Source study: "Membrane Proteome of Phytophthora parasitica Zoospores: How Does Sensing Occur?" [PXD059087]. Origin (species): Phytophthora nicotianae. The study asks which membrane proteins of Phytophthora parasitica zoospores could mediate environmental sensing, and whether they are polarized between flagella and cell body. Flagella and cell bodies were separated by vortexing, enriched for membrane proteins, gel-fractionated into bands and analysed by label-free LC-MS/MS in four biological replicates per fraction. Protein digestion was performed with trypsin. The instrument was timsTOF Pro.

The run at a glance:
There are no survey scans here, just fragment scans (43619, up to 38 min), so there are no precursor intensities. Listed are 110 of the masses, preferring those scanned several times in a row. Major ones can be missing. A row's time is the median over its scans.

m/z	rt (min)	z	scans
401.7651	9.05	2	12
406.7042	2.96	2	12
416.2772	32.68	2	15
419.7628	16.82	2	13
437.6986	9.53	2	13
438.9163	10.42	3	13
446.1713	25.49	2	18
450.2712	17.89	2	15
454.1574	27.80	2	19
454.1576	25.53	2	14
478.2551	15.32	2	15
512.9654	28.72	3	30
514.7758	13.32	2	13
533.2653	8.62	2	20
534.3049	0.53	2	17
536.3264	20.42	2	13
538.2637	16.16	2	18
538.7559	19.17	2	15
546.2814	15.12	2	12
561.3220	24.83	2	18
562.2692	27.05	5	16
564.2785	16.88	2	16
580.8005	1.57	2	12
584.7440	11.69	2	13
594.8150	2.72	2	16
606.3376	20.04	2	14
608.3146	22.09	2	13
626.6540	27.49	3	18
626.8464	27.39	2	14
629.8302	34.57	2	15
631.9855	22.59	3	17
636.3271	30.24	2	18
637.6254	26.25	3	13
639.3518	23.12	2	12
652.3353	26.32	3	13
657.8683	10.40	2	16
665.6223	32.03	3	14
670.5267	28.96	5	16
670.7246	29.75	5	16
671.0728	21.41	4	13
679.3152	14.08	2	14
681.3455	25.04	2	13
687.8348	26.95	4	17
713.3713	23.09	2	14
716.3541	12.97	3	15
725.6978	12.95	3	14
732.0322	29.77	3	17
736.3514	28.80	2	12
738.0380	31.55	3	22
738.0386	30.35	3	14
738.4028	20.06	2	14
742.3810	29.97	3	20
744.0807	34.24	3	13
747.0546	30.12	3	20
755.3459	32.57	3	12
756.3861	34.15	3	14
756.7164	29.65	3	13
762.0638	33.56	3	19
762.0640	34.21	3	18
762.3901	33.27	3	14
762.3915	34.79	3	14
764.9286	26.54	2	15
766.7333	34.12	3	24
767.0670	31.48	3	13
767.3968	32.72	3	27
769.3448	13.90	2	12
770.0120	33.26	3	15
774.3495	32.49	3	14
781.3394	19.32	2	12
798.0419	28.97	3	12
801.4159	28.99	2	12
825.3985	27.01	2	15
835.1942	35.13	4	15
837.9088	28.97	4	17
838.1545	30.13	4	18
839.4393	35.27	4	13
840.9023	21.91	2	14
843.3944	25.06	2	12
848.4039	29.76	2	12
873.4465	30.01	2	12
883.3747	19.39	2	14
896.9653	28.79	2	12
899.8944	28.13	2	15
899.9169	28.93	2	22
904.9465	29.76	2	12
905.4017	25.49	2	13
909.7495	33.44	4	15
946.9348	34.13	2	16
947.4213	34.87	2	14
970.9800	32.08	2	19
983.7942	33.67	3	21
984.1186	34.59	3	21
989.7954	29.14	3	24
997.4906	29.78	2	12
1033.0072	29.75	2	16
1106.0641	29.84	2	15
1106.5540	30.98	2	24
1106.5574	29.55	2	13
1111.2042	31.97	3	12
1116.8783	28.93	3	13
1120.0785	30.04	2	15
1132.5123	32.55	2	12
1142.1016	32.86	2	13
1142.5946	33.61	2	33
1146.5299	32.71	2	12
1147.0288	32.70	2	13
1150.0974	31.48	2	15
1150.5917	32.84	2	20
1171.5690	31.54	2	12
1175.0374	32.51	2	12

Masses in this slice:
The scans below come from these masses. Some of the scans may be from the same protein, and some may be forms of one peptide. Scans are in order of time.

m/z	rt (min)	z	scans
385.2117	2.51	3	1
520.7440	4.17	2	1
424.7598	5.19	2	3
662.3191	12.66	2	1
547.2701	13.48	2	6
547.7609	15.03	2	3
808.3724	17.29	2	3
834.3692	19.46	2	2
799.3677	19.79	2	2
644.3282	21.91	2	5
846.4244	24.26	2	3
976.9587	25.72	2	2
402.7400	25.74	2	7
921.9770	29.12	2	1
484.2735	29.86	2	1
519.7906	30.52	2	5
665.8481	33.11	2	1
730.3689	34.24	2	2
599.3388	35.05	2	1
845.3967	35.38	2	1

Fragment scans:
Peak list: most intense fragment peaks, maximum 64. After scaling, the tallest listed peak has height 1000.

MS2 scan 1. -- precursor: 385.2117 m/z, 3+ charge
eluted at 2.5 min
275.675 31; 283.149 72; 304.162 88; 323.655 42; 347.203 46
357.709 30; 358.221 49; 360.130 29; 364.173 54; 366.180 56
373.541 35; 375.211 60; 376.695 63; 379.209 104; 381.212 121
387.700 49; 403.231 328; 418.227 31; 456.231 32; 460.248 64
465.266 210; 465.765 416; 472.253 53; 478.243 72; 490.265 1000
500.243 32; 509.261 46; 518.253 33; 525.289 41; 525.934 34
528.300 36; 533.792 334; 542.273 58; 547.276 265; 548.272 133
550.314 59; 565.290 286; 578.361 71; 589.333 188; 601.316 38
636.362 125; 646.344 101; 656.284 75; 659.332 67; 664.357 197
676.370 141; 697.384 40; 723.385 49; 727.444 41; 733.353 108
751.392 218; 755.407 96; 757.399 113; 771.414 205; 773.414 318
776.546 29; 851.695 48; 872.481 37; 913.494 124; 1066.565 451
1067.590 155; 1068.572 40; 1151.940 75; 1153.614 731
Putative peptide: SHRPSVSVER (0.99)
Ion assignments:
b5²⁺: 283.149
y2: 304.162
b3-NH3: 364.173
precursor-H2O³⁺: 379.209
y3: 403.231
b4-H2O: 460.248
y8²⁺: 465.266
y4-H2O: 472.253
b4: 478.243
y4: 490.265
y9-NH3²⁺: 525.289
y9²⁺: 533.792
b5-H2O: 547.276
b5: 565.290
y5: 589.333
a6: 636.362
b6-H2O: 646.344
y6-NH3: 659.332
b6: 664.357
y6: 676.370
b7: 751.392
y7-H2O: 755.407
y7: 773.414
y9: 1066.565
precursor: 1153.614

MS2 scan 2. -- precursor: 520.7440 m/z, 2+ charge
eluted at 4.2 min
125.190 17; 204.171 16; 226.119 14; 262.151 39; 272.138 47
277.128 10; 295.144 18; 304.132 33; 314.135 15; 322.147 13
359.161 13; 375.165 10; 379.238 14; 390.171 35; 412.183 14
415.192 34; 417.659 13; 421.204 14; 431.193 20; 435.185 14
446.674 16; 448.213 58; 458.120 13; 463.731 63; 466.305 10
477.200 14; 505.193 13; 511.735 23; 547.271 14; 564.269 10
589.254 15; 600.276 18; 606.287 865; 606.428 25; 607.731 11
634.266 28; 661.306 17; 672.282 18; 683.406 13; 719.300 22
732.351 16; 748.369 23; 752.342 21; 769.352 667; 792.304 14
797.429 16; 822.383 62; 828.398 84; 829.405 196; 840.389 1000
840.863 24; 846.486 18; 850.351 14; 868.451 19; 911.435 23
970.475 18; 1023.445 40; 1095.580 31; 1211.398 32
Putative peptide: AEAYSAADSR (0.90)
Ion assignments:
y2: 262.151
y3-H2O: 359.161
y8-NH3²⁺: 412.183
y4-NH3: 431.193
b4: 435.185
y4: 448.213
precursor-H2O²⁺: 511.735
y6-NH3: 589.254
y6: 606.287
y7: 769.352
y8-H2O: 822.383
y8: 840.389

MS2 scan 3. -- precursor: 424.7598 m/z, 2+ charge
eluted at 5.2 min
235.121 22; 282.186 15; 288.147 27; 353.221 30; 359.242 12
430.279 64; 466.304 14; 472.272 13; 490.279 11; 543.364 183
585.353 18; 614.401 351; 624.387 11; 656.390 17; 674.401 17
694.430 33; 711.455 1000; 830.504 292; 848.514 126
Putative peptide: HPALAIAR (0.99)
Ion assignments:
b2: 235.121
b3-H2O: 288.147
internal-PALA: 353.221
y3: 359.242
y4: 430.279
internal-PALAI: 466.304
b5-H2O: 472.272
b5: 490.279
y5: 543.364
b6-H2O: 585.353
y6: 614.401
b7-H2O: 656.390
b7: 674.401
y7-NH3: 694.430
y7: 711.455
precursor: 848.514

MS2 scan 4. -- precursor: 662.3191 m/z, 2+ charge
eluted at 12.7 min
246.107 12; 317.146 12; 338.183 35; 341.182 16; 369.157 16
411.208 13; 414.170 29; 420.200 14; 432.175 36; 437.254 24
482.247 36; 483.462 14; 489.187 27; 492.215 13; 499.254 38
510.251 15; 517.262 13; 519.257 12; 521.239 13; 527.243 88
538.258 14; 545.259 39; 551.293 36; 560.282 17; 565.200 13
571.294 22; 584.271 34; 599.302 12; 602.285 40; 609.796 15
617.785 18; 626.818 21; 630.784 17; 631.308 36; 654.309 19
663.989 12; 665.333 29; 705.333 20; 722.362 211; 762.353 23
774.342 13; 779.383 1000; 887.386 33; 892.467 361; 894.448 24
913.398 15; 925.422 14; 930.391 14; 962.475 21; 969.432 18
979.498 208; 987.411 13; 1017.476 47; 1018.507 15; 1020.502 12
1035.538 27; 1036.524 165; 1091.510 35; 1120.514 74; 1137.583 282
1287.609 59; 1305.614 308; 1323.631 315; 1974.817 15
Putative peptide: ADTGSLGGNNVYR (0.99)
Ion assignments:
y2: 338.183
b5-H2O: 414.170
b5: 432.175
y3: 437.254
y10-NH3²⁺: 510.251
a6: 517.262
b6-H2O: 527.243
b6: 545.259
y4: 551.293
y11-H2O²⁺: 560.282
b7-H2O: 584.271
b7: 602.285
y5: 665.333
y6-NH3: 705.333
y6: 722.362
y7-NH3: 762.353
y7: 779.383
b10: 887.386
y8: 892.467
y9-NH3: 962.475
b11-NH3: 969.432
y9: 979.498
y10-H2O: 1018.507
y10: 1036.524
y11: 1137.583
precursor: 1323.631

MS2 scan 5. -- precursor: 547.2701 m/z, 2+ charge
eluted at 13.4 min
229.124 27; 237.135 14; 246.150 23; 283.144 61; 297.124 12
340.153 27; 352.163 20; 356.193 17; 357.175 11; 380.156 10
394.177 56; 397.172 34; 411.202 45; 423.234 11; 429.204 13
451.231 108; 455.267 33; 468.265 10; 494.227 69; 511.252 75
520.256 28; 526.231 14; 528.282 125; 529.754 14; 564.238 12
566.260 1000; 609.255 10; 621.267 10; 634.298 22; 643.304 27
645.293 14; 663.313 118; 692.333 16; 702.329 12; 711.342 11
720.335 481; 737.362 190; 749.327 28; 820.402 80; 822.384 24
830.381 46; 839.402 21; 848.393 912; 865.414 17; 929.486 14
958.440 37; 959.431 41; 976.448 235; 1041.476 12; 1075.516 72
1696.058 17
Putative peptide: HVDVDPGQQV (0.99)
Ion assignments:
b2: 237.135
b3: 352.163
y3-H2O: 356.193
y3-NH3: 357.175
internal-PGQQ: 411.202
a4: 423.234
b4: 451.231
y5-NH3: 511.252
y5: 528.282
b5: 566.260
y6: 643.304
b6: 663.313
b7-H2O: 702.329
b7: 720.335
a8: 820.402
b8-H2O: 830.381
y8-H2O: 839.402
b8: 848.393
b9-H2O: 958.440
b9-NH3: 959.431
b9: 976.448

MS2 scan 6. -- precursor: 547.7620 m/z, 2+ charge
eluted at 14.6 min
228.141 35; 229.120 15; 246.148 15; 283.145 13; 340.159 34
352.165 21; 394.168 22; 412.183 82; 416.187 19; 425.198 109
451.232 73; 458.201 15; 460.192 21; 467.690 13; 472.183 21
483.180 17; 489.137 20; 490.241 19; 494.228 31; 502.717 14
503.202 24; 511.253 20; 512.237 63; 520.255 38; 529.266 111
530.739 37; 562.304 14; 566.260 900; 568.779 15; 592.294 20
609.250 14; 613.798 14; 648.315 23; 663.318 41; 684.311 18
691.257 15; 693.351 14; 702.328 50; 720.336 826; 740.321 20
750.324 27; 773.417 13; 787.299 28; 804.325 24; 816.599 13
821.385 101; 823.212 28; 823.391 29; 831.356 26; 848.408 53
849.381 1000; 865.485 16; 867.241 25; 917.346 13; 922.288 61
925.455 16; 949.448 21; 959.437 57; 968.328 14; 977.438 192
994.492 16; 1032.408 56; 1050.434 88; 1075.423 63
Relative to scan 5, this peptide measures about 0.98 Da heavier. Shared peaks include scan 5's b3, b4, b5, b6 and b7. Shifted by that mass: that scan's b8 to 849.381, b9 to 977.438, y5 to 529.266.
Putative peptide: HVDVDPGQ[Deamidated]QV (0.99)
Ion assignments:
y2-NH3: 229.120
y2: 246.148
b3: 352.165
internal-PGQ[Deamidated]Q: 412.183
b8-H2O²⁺: 416.187
b8²⁺: 425.198
b4: 451.232
y5-NH3: 512.237
y5: 529.266
b5: 566.260
b6: 663.318
b7-H2O: 702.328
b7: 720.336
a8: 821.385
b8-H2O: 831.356
b8: 849.381
a9: 949.448
b9-H2O: 959.437
b9: 977.438

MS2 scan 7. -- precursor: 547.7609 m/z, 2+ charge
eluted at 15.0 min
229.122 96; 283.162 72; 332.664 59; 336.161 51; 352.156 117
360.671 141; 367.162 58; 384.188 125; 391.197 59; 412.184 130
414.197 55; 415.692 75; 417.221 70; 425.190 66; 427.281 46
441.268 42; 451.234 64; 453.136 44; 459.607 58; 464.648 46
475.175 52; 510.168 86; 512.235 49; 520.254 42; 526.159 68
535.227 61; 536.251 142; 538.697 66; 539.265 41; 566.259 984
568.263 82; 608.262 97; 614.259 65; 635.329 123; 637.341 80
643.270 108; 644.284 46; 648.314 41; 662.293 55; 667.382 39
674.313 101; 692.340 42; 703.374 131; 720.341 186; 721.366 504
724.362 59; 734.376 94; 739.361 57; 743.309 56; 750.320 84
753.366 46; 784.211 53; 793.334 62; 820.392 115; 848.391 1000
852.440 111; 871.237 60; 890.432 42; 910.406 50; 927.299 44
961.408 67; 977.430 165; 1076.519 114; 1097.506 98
The same precursor as scan 6 and at about the same time. A modification may sit on another residue here, which would move the fragments between the two sites. Recurring here: that scan's b3, b4, b5, b7 and b9.
Putative peptide: HVDVDPGQQ[Deamidated]V (0.95); HVDVDPGQ[Deamidated]QV (0.05)
The peaks do not settle the modification site.
Ion assignments for the first candidate:
b3: 352.156
b7²⁺: 360.671
internal-PGQQ[Deamidated]: 412.184
y4-H2O: 414.197
b8-H2O²⁺: 415.692
b4: 451.234
y5-NH3: 512.235
b5: 566.259
y6: 644.284
a7: 692.340
b7: 720.341
a8: 820.392
b8: 848.391
b9: 977.430

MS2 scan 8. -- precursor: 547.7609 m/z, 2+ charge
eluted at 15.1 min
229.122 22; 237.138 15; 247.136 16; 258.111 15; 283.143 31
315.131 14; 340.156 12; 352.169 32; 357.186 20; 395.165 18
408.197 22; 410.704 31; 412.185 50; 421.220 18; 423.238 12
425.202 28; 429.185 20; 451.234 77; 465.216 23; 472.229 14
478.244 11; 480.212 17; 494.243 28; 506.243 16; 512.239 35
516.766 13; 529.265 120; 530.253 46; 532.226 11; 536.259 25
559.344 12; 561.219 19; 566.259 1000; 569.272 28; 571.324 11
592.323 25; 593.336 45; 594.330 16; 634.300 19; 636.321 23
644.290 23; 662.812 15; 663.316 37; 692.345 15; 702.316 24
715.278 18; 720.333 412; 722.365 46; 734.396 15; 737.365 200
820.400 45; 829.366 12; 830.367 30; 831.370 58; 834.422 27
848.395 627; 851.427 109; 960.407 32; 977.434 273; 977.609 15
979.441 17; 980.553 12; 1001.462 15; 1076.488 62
The same precursor as scan 7 and at about the same time. Shared peaks include scan 7's b4, b5, b7, b8, b9 and y6.
Putative peptide: HVDVDPGQQ[Deamidated]V (0.98)
Ion assignments:
y2-H2O: 229.122
b2: 237.138
internal-QQ[Deamidated]: 258.111
internal-PGQ: 283.143
internal-GQQ[Deamidated]: 315.131
b3: 352.169
internal-PGQQ[Deamidated]: 412.185
a4: 423.238
b4: 451.234
b9-H2O²⁺: 480.212
y5-NH3: 512.239
y5: 529.265
b5: 566.259
y6: 644.290
b6: 663.316
a7: 692.345
b7-H2O: 702.316
b7: 720.333
a8: 820.400
b8-H2O: 830.367
b8-NH3: 831.370
b8: 848.395
b9-NH3: 960.407
b9: 977.434

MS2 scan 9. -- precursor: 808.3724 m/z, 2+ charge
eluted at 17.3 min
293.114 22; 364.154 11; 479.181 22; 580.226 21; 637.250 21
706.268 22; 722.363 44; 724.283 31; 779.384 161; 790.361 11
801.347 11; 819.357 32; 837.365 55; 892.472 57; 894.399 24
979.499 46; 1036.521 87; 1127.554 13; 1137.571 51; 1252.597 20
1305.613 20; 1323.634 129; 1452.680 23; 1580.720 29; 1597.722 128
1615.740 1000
Compared with scan 4, this peptide measures about 292.11 Da heavier. Recurring here: that scan's y6, y7, y8, y9, y10 and y11. Shifted by that mass: that scan's b5 to 724.283 (b7 here), b6 to 837.365 (b8 here), b7 to 894.399 (b9 here).
Putative peptide: YEADTGSLGGNNVYR (0.99)
Ion assignments:
b2: 293.114
b3: 364.154
b4: 479.181
b5: 580.226
b6: 637.250
b7-H2O: 706.268
y6: 722.363
b7: 724.283
y7: 779.384
b8-H2O: 819.357
b8: 837.365
y8: 892.472
b9: 894.399
y9: 979.499
y10: 1036.521
y11: 1137.571
y12: 1252.597
y13-H2O: 1305.613
y13: 1323.634
y14: 1452.680
precursor: 1615.740

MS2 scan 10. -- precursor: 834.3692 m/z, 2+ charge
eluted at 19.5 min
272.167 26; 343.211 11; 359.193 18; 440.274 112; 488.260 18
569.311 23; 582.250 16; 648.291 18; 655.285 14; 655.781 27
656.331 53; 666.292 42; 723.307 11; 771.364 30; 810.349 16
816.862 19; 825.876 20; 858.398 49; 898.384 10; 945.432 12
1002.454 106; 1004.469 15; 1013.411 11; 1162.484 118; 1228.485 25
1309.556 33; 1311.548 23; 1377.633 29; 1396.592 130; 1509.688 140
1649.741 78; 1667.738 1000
Putative peptide: SALSFC[Carbamidomethyl]GSSDSEPAPR (0.99)
Ion assignments:
y2: 272.167
y3: 343.211
b4: 359.193
b5-H2O: 488.260
y5: 569.311
b6-H2O: 648.291
y12²⁺: 655.285
y6: 656.331
b6: 666.292
b7: 723.307
y7: 771.364
b8: 810.349
y8: 858.398
y9: 945.432
y10: 1002.454
y11: 1162.484
b12: 1228.485
y12: 1309.556
b14: 1396.592
y14: 1509.688
precursor: 1667.738

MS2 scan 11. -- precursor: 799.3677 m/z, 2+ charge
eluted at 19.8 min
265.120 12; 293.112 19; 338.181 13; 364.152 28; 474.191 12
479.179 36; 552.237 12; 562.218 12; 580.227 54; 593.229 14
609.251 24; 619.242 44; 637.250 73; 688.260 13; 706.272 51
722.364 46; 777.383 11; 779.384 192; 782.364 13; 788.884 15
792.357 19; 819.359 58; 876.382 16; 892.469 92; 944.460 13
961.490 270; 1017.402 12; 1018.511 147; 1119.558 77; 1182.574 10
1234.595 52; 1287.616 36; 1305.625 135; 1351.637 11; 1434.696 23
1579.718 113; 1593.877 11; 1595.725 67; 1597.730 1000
Relative to scan 9, the neutral mass is about 18.01 Da lighter. Recurring here: that scan's b2, b3, b4, b5, b6, y6, y7 and y8. Moved by the same mass: scan 9's b7 to 706.272, b8 to 819.359, b9 to 876.382, y9 to 961.490, y10 to 1018.511.
Putative peptide: YEADTGS[Dehydrated]LGGNNVYR (0.90)
Ion assignments:
a2: 265.120
b2: 293.112
y2: 338.181
b3: 364.152
b4: 479.179
a5: 552.237
b5-H2O: 562.218
b5: 580.227
a6: 609.251
b6-H2O: 619.242
b6: 637.250
b7-H2O: 688.260
b7: 706.272
y6: 722.364
y7: 779.384
b8: 819.359
b9: 876.382
y8: 892.469
y9-NH3: 944.460
y9: 961.490
y10: 1018.511
y11: 1119.558
y12: 1234.595
y13-H2O: 1287.616
y13: 1305.625
precursor: 1597.730

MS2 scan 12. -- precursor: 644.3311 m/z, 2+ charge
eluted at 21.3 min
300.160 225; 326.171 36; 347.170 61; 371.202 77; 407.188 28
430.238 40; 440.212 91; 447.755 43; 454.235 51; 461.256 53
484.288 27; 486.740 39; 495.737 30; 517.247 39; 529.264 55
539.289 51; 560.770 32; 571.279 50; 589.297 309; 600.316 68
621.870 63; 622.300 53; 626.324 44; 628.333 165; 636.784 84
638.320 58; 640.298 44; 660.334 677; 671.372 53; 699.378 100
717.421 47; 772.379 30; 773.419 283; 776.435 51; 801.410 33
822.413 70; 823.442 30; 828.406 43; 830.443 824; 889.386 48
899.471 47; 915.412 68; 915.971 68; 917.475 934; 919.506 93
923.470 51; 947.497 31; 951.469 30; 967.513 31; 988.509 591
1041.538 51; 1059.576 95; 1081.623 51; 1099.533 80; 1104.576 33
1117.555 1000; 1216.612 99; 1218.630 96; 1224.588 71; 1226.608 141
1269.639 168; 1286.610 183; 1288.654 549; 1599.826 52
Putative peptide: AVEASGLAEIGDR (0.99)
Ion assignments:
b3: 300.160
y3: 347.170
b5-H2O: 440.212
y5-H2O: 571.279
y5: 589.297
b7: 628.333
y6: 660.334
a8: 671.372
b8: 699.378
y7: 773.419
b9: 828.406
y8: 830.443
y9-H2O: 899.471
y9: 917.475
y10: 988.509
y11-H2O: 1099.533
y11: 1117.555
y12: 1216.612

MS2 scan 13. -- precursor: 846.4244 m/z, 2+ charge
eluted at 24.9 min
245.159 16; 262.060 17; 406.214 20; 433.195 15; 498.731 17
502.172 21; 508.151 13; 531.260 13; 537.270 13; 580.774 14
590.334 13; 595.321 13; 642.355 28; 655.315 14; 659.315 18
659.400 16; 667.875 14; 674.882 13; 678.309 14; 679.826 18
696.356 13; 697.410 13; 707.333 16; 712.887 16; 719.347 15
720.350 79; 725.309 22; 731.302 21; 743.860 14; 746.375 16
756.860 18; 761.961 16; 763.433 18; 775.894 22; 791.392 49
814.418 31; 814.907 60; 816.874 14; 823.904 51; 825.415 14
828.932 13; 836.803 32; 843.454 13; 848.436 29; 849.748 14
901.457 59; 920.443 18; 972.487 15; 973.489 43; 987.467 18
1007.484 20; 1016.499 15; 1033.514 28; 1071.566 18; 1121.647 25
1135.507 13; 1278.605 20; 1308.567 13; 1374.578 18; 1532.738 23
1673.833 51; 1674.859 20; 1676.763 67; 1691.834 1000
Putative peptide: AALQM[Oxidation]QLEATTDEVR (0.90)
Ion assignments:
b5: 531.260
b6-CH4SO: 595.321
b6: 659.315
y6: 720.350
y7: 791.392
precursor-CH4SO²⁺: 814.418
b8: 901.457
y8: 920.443
b9: 972.487
y9-NH3: 1016.499
y9: 1033.514
y13-NH3: 1532.738
precursor: 1691.834

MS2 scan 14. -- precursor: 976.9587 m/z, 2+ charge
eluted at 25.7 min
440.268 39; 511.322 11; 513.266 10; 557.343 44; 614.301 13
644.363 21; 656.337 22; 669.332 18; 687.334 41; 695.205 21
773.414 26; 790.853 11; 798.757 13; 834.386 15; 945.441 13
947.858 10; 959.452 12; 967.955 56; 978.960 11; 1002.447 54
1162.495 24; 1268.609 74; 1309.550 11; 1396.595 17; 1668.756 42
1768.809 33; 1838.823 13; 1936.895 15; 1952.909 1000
Relative to scan 10, the neutral mass is about 285.18 Da heavier. The peaks in common include that scan's y6, y9, y10, y11 and y12. Moved by the same mass: scan 10's b4 to 644.363 (b7 here).
Putative peptide: LATSALSFC[Carbamidomethyl]GSSDSEPAPR (0.99)
Ion assignments:
y4: 440.268
b6: 557.343
b7: 644.363
y6: 656.337
b8-H2O: 773.414
y15²⁺: 790.853
y16²⁺: 834.386
y9: 945.441
precursor-H2O²⁺: 967.955
y10: 1002.447
y11: 1162.495
y12: 1309.550
y13: 1396.595
y17: 1768.809

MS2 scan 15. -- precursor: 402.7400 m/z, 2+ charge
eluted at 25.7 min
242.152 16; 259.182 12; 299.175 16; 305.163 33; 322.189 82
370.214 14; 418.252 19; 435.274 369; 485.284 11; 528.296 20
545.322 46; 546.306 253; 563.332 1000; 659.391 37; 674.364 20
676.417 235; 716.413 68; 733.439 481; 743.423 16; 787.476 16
Putative peptide: AGLQLFR (0.99)
Ion assignments:
b3: 242.152
internal-GLQ: 299.175
y2-NH3: 305.163
y2: 322.189
b4: 370.214
y3: 435.274
y4-H2O: 545.322
y4-NH3: 546.306
y4: 563.332
y5-NH3: 659.391
y5: 676.417
y6-NH3: 716.413
y6: 733.439

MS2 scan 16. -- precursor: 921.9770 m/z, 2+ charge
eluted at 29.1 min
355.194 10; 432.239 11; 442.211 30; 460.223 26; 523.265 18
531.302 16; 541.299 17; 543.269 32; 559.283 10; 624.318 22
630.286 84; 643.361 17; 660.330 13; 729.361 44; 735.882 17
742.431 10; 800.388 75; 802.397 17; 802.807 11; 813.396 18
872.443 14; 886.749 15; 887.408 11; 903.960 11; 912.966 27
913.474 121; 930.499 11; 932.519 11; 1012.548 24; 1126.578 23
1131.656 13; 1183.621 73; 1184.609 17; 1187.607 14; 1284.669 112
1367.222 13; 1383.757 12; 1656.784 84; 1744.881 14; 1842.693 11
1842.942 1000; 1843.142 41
Putative peptide: VSWSVTGNVLAVSSGDHK (0.99)
Ion assignments:
b4-H2O: 442.211
b4: 460.223
b5: 559.283
y6: 630.286
b6: 660.330
y7: 729.361
y15²⁺: 735.882
y8: 800.388
b8-H2O: 813.396
y17²⁺: 872.443
precursor-H2O²⁺: 912.966
y9: 913.474
y10: 1012.548
y11: 1126.578
y12: 1183.621
y13: 1284.669
precursor: 1842.942

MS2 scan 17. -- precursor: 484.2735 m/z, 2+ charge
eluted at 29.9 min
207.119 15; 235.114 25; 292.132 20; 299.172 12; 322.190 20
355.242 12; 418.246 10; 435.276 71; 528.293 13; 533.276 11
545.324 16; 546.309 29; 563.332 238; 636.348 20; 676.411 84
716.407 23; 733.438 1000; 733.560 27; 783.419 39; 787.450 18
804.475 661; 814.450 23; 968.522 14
Relative to scan 15, the neutral mass is about 163.07 Da heavier. Recurring here: scan 15's y2, y3, y4, y5 and y6. Moved by the same mass: that scan's b4 to 533.276 (b5 here).
Putative peptide: YAGLQLFR (0.99)
Ion assignments:
b3: 292.132
internal-GLQ: 299.172
y2: 322.190
y3-NH3: 418.246
y3: 435.276
b5: 533.276
y4-H2O: 545.324
y4-NH3: 546.309
y4: 563.332
y5: 676.411
y6-NH3: 716.407
y6: 733.438
y7-NH3: 787.450
y7: 804.475

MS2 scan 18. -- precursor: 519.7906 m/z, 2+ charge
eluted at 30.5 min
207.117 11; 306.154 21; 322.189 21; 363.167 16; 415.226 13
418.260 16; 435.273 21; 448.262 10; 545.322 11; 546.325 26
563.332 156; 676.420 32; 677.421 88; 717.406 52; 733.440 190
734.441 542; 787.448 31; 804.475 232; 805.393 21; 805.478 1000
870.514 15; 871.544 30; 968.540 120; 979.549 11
Against scan 17, the neutral mass is about 71.03 Da heavier. Shared peaks include that scan's y2, y3, y4, y5, y6 and y7. Shifted by that mass: scan 17's b3 to 363.167 (b4 here).
Putative peptide: AYAGLQLFR (0.99)
Ion assignments:
y2: 322.189
b4: 363.167
y3: 435.273
y4-H2O: 545.322
y4: 563.332
y5: 676.420
y6: 733.440
y7-NH3: 787.448
y7: 804.475

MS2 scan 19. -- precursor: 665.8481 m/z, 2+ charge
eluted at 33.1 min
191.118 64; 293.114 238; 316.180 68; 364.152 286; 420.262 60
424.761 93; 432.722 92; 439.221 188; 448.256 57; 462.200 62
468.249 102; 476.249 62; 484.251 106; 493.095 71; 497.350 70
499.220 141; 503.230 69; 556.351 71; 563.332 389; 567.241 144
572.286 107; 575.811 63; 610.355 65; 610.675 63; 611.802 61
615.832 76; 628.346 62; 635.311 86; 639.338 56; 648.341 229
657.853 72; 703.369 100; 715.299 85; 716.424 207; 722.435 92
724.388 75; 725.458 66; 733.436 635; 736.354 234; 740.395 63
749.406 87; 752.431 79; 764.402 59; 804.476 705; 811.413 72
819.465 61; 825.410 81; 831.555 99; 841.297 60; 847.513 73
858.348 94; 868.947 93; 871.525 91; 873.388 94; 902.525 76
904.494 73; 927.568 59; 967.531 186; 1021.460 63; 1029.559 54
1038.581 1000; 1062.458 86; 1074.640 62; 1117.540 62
Relative to scan 18, this peptide measures about 292.12 Da heavier. The peaks in common include scan 18's y4, y6 and y7.
Putative peptide: YEAYAGLQLFR (0.99)
Ion assignments:
b2: 293.114
b3: 364.152
y4: 563.332
y6: 733.436
y7: 804.476
y8: 967.531
y9: 1038.581

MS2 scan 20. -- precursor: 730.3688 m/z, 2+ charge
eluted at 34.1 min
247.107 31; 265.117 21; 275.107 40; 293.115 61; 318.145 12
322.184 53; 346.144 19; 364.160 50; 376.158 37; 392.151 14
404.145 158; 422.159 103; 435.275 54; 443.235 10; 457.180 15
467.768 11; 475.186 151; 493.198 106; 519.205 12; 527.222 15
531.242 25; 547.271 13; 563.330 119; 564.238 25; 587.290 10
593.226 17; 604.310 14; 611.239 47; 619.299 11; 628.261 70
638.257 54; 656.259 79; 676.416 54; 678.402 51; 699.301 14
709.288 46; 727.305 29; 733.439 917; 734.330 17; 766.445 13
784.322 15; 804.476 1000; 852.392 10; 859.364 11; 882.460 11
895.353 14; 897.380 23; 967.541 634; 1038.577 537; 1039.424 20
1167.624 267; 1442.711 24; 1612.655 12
Relative to scan 19, this peptide measures about 129.04 Da heavier. The peaks in common include that scan's y4, y6, y7, y8 and y9. Moved by the same mass: that scan's b2 to 422.159 (b3 here), b3 to 493.198 (b4 here).
Putative peptide: EYEAYAGLQLFR (0.99)
Ion assignments:
a2: 265.117
b2-H2O: 275.107
b2: 293.115
y2: 322.184
b3-H2O: 404.145
b3: 422.159
y3: 435.275
b4-H2O: 475.186
b4: 493.198
y4: 563.330
a5: 628.261
b5-H2O: 638.257
b5: 656.259
y5: 676.416
a6: 699.301
b6-H2O: 709.288
b6: 727.305
y6: 733.439
b7: 784.322
y7: 804.476
y8: 967.541
y9: 1038.577
y10: 1167.624

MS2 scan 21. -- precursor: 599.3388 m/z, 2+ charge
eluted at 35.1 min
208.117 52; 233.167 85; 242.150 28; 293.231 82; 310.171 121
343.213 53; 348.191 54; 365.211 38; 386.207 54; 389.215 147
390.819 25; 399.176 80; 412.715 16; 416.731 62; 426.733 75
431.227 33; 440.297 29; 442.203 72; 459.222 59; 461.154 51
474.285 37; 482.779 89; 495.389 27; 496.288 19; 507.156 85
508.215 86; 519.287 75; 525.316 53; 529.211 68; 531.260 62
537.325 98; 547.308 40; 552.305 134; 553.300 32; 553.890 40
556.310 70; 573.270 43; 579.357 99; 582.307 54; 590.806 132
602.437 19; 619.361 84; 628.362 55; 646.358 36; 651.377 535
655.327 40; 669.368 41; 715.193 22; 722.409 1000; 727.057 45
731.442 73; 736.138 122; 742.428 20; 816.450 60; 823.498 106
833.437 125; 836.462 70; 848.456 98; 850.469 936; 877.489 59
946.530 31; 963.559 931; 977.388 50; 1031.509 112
Putative peptide: SFLQAVLEYK (0.90)
Ion assignments:
internal-LQ: 242.150
y2: 310.171
b3: 348.191
y7-H2O²⁺: 416.731
b4-NH3: 459.222
y9-NH3²⁺: 547.308
y4: 552.305
precursor-NH3²⁺: 590.806
b6: 646.358
y5: 651.377
y6: 722.409
b7-NH3: 742.428
y7-NH3: 833.437
y7: 850.469
y8-NH3: 946.530
y8: 963.559

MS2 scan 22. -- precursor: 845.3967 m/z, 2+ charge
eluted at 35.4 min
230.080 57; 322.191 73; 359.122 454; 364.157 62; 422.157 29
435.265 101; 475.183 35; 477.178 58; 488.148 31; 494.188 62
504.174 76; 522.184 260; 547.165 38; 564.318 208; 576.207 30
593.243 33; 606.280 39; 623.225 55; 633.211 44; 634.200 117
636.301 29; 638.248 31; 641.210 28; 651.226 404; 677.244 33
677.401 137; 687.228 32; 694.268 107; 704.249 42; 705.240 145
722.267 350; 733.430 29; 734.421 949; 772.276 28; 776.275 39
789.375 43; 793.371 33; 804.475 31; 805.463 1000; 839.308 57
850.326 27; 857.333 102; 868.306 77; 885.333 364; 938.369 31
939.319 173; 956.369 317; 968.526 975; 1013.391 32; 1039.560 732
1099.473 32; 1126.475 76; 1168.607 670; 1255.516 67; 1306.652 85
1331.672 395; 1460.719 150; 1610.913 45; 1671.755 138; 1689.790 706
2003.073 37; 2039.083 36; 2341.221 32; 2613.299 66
Putative peptide: NDEYEAYAGLQ[Deamidated]LFR (0.99)
Ion assignments:
b2: 230.080
y2: 322.191
b3: 359.122
internal-EYE: 422.157
a4: 494.188
b4-H2O: 504.174
b4: 522.184
y4: 564.318
b5-NH3: 634.200
b5: 651.226
y5: 677.401
a6: 694.268
b6-H2O: 704.249
b6-NH3: 705.240
b6: 722.267
y6: 734.421
y7: 805.463
a7: 857.333
b7-NH3: 868.306
b7: 885.333
b8-H2O: 938.369
b8: 956.369
y8: 968.526
b9: 1013.391
y9: 1039.560
b10: 1126.475
y10: 1168.607
b11: 1255.516
y11: 1331.672
y12: 1460.719
precursor: 1689.790

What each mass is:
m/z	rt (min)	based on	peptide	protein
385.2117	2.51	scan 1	SHRPSVSVER	MARVEL domain-containing protein (W2N8Q4)
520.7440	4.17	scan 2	AEAYSAADSR	MARVEL domain-containing protein (W2N8Q4)
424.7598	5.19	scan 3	HPALAIAR	MARVEL domain-containing protein (W2N8Q4)
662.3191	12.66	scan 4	ADTGSLGGNNVYR	MARVEL domain-containing protein (W2N8Q4)
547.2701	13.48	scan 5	HVDVDPGQQV	MARVEL domain-containing protein (W2N8Q4)
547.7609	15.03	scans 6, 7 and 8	HVDVDPGQ[Deamidated]QV	MARVEL domain-containing protein (W2N8Q4)
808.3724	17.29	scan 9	YEADTGSLGGNNVYR	MARVEL domain-containing protein (W2N8Q4)
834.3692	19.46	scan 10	SALSFC[Carbamidomethyl]GSSDSEPAPR	MARVEL domain-containing protein (W2N8Q4)
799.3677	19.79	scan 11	YEADTGS[Dehydrated]LGGNNVYR	MARVEL domain-containing protein (W2N8Q4)
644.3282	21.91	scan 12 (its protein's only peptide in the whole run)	AVEASGLAEIGDR	PDZ domain-containing protein (A0A0W8DCJ2) (rests on one peptide)
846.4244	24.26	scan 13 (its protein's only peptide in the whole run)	AALQM[Oxidation]QLEATTDEVR	Band 7 domain-containing protein (W2K7S3) (rests on one peptide)
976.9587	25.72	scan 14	LATSALSFC[Carbamidomethyl]GSSDSEPAPR	MARVEL domain-containing protein (W2N8Q4)
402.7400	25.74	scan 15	AGLQLFR	MARVEL domain-containing protein (W2N8Q4)
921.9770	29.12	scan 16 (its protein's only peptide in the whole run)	VSWSVTGNVLAVSSGDHK	SEC13 protein (W2P166) (rests on one peptide)
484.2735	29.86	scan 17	YAGLQLFR	MARVEL domain-containing protein (W2N8Q4)
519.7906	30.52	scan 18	AYAGLQLFR	MARVEL domain-containing protein (W2N8Q4)
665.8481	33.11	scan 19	YEAYAGLQLFR	MARVEL domain-containing protein (W2N8Q4)
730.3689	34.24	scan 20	EYEAYAGLQLFR	MARVEL domain-containing protein (W2N8Q4)
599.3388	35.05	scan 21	SFLQAVLEYK	Fructose 1 (W2KJN4)
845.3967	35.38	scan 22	NDEYEAYAGLQ[Deamidated]LFR	MARVEL domain-containing protein (W2N8Q4)

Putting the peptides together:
- Scans 1, 2, 3, 4, 5, 6, 7, 8, 9, 10, 11, 14, 15, 17, 18, 19, 20 and 22: 14 peptides of MARVEL domain-containing protein (L914_10627, W2N8Q4). These scans cover residues 109-122, 175-192, 254-263, 296-310 and 329-357 of its 357 residues.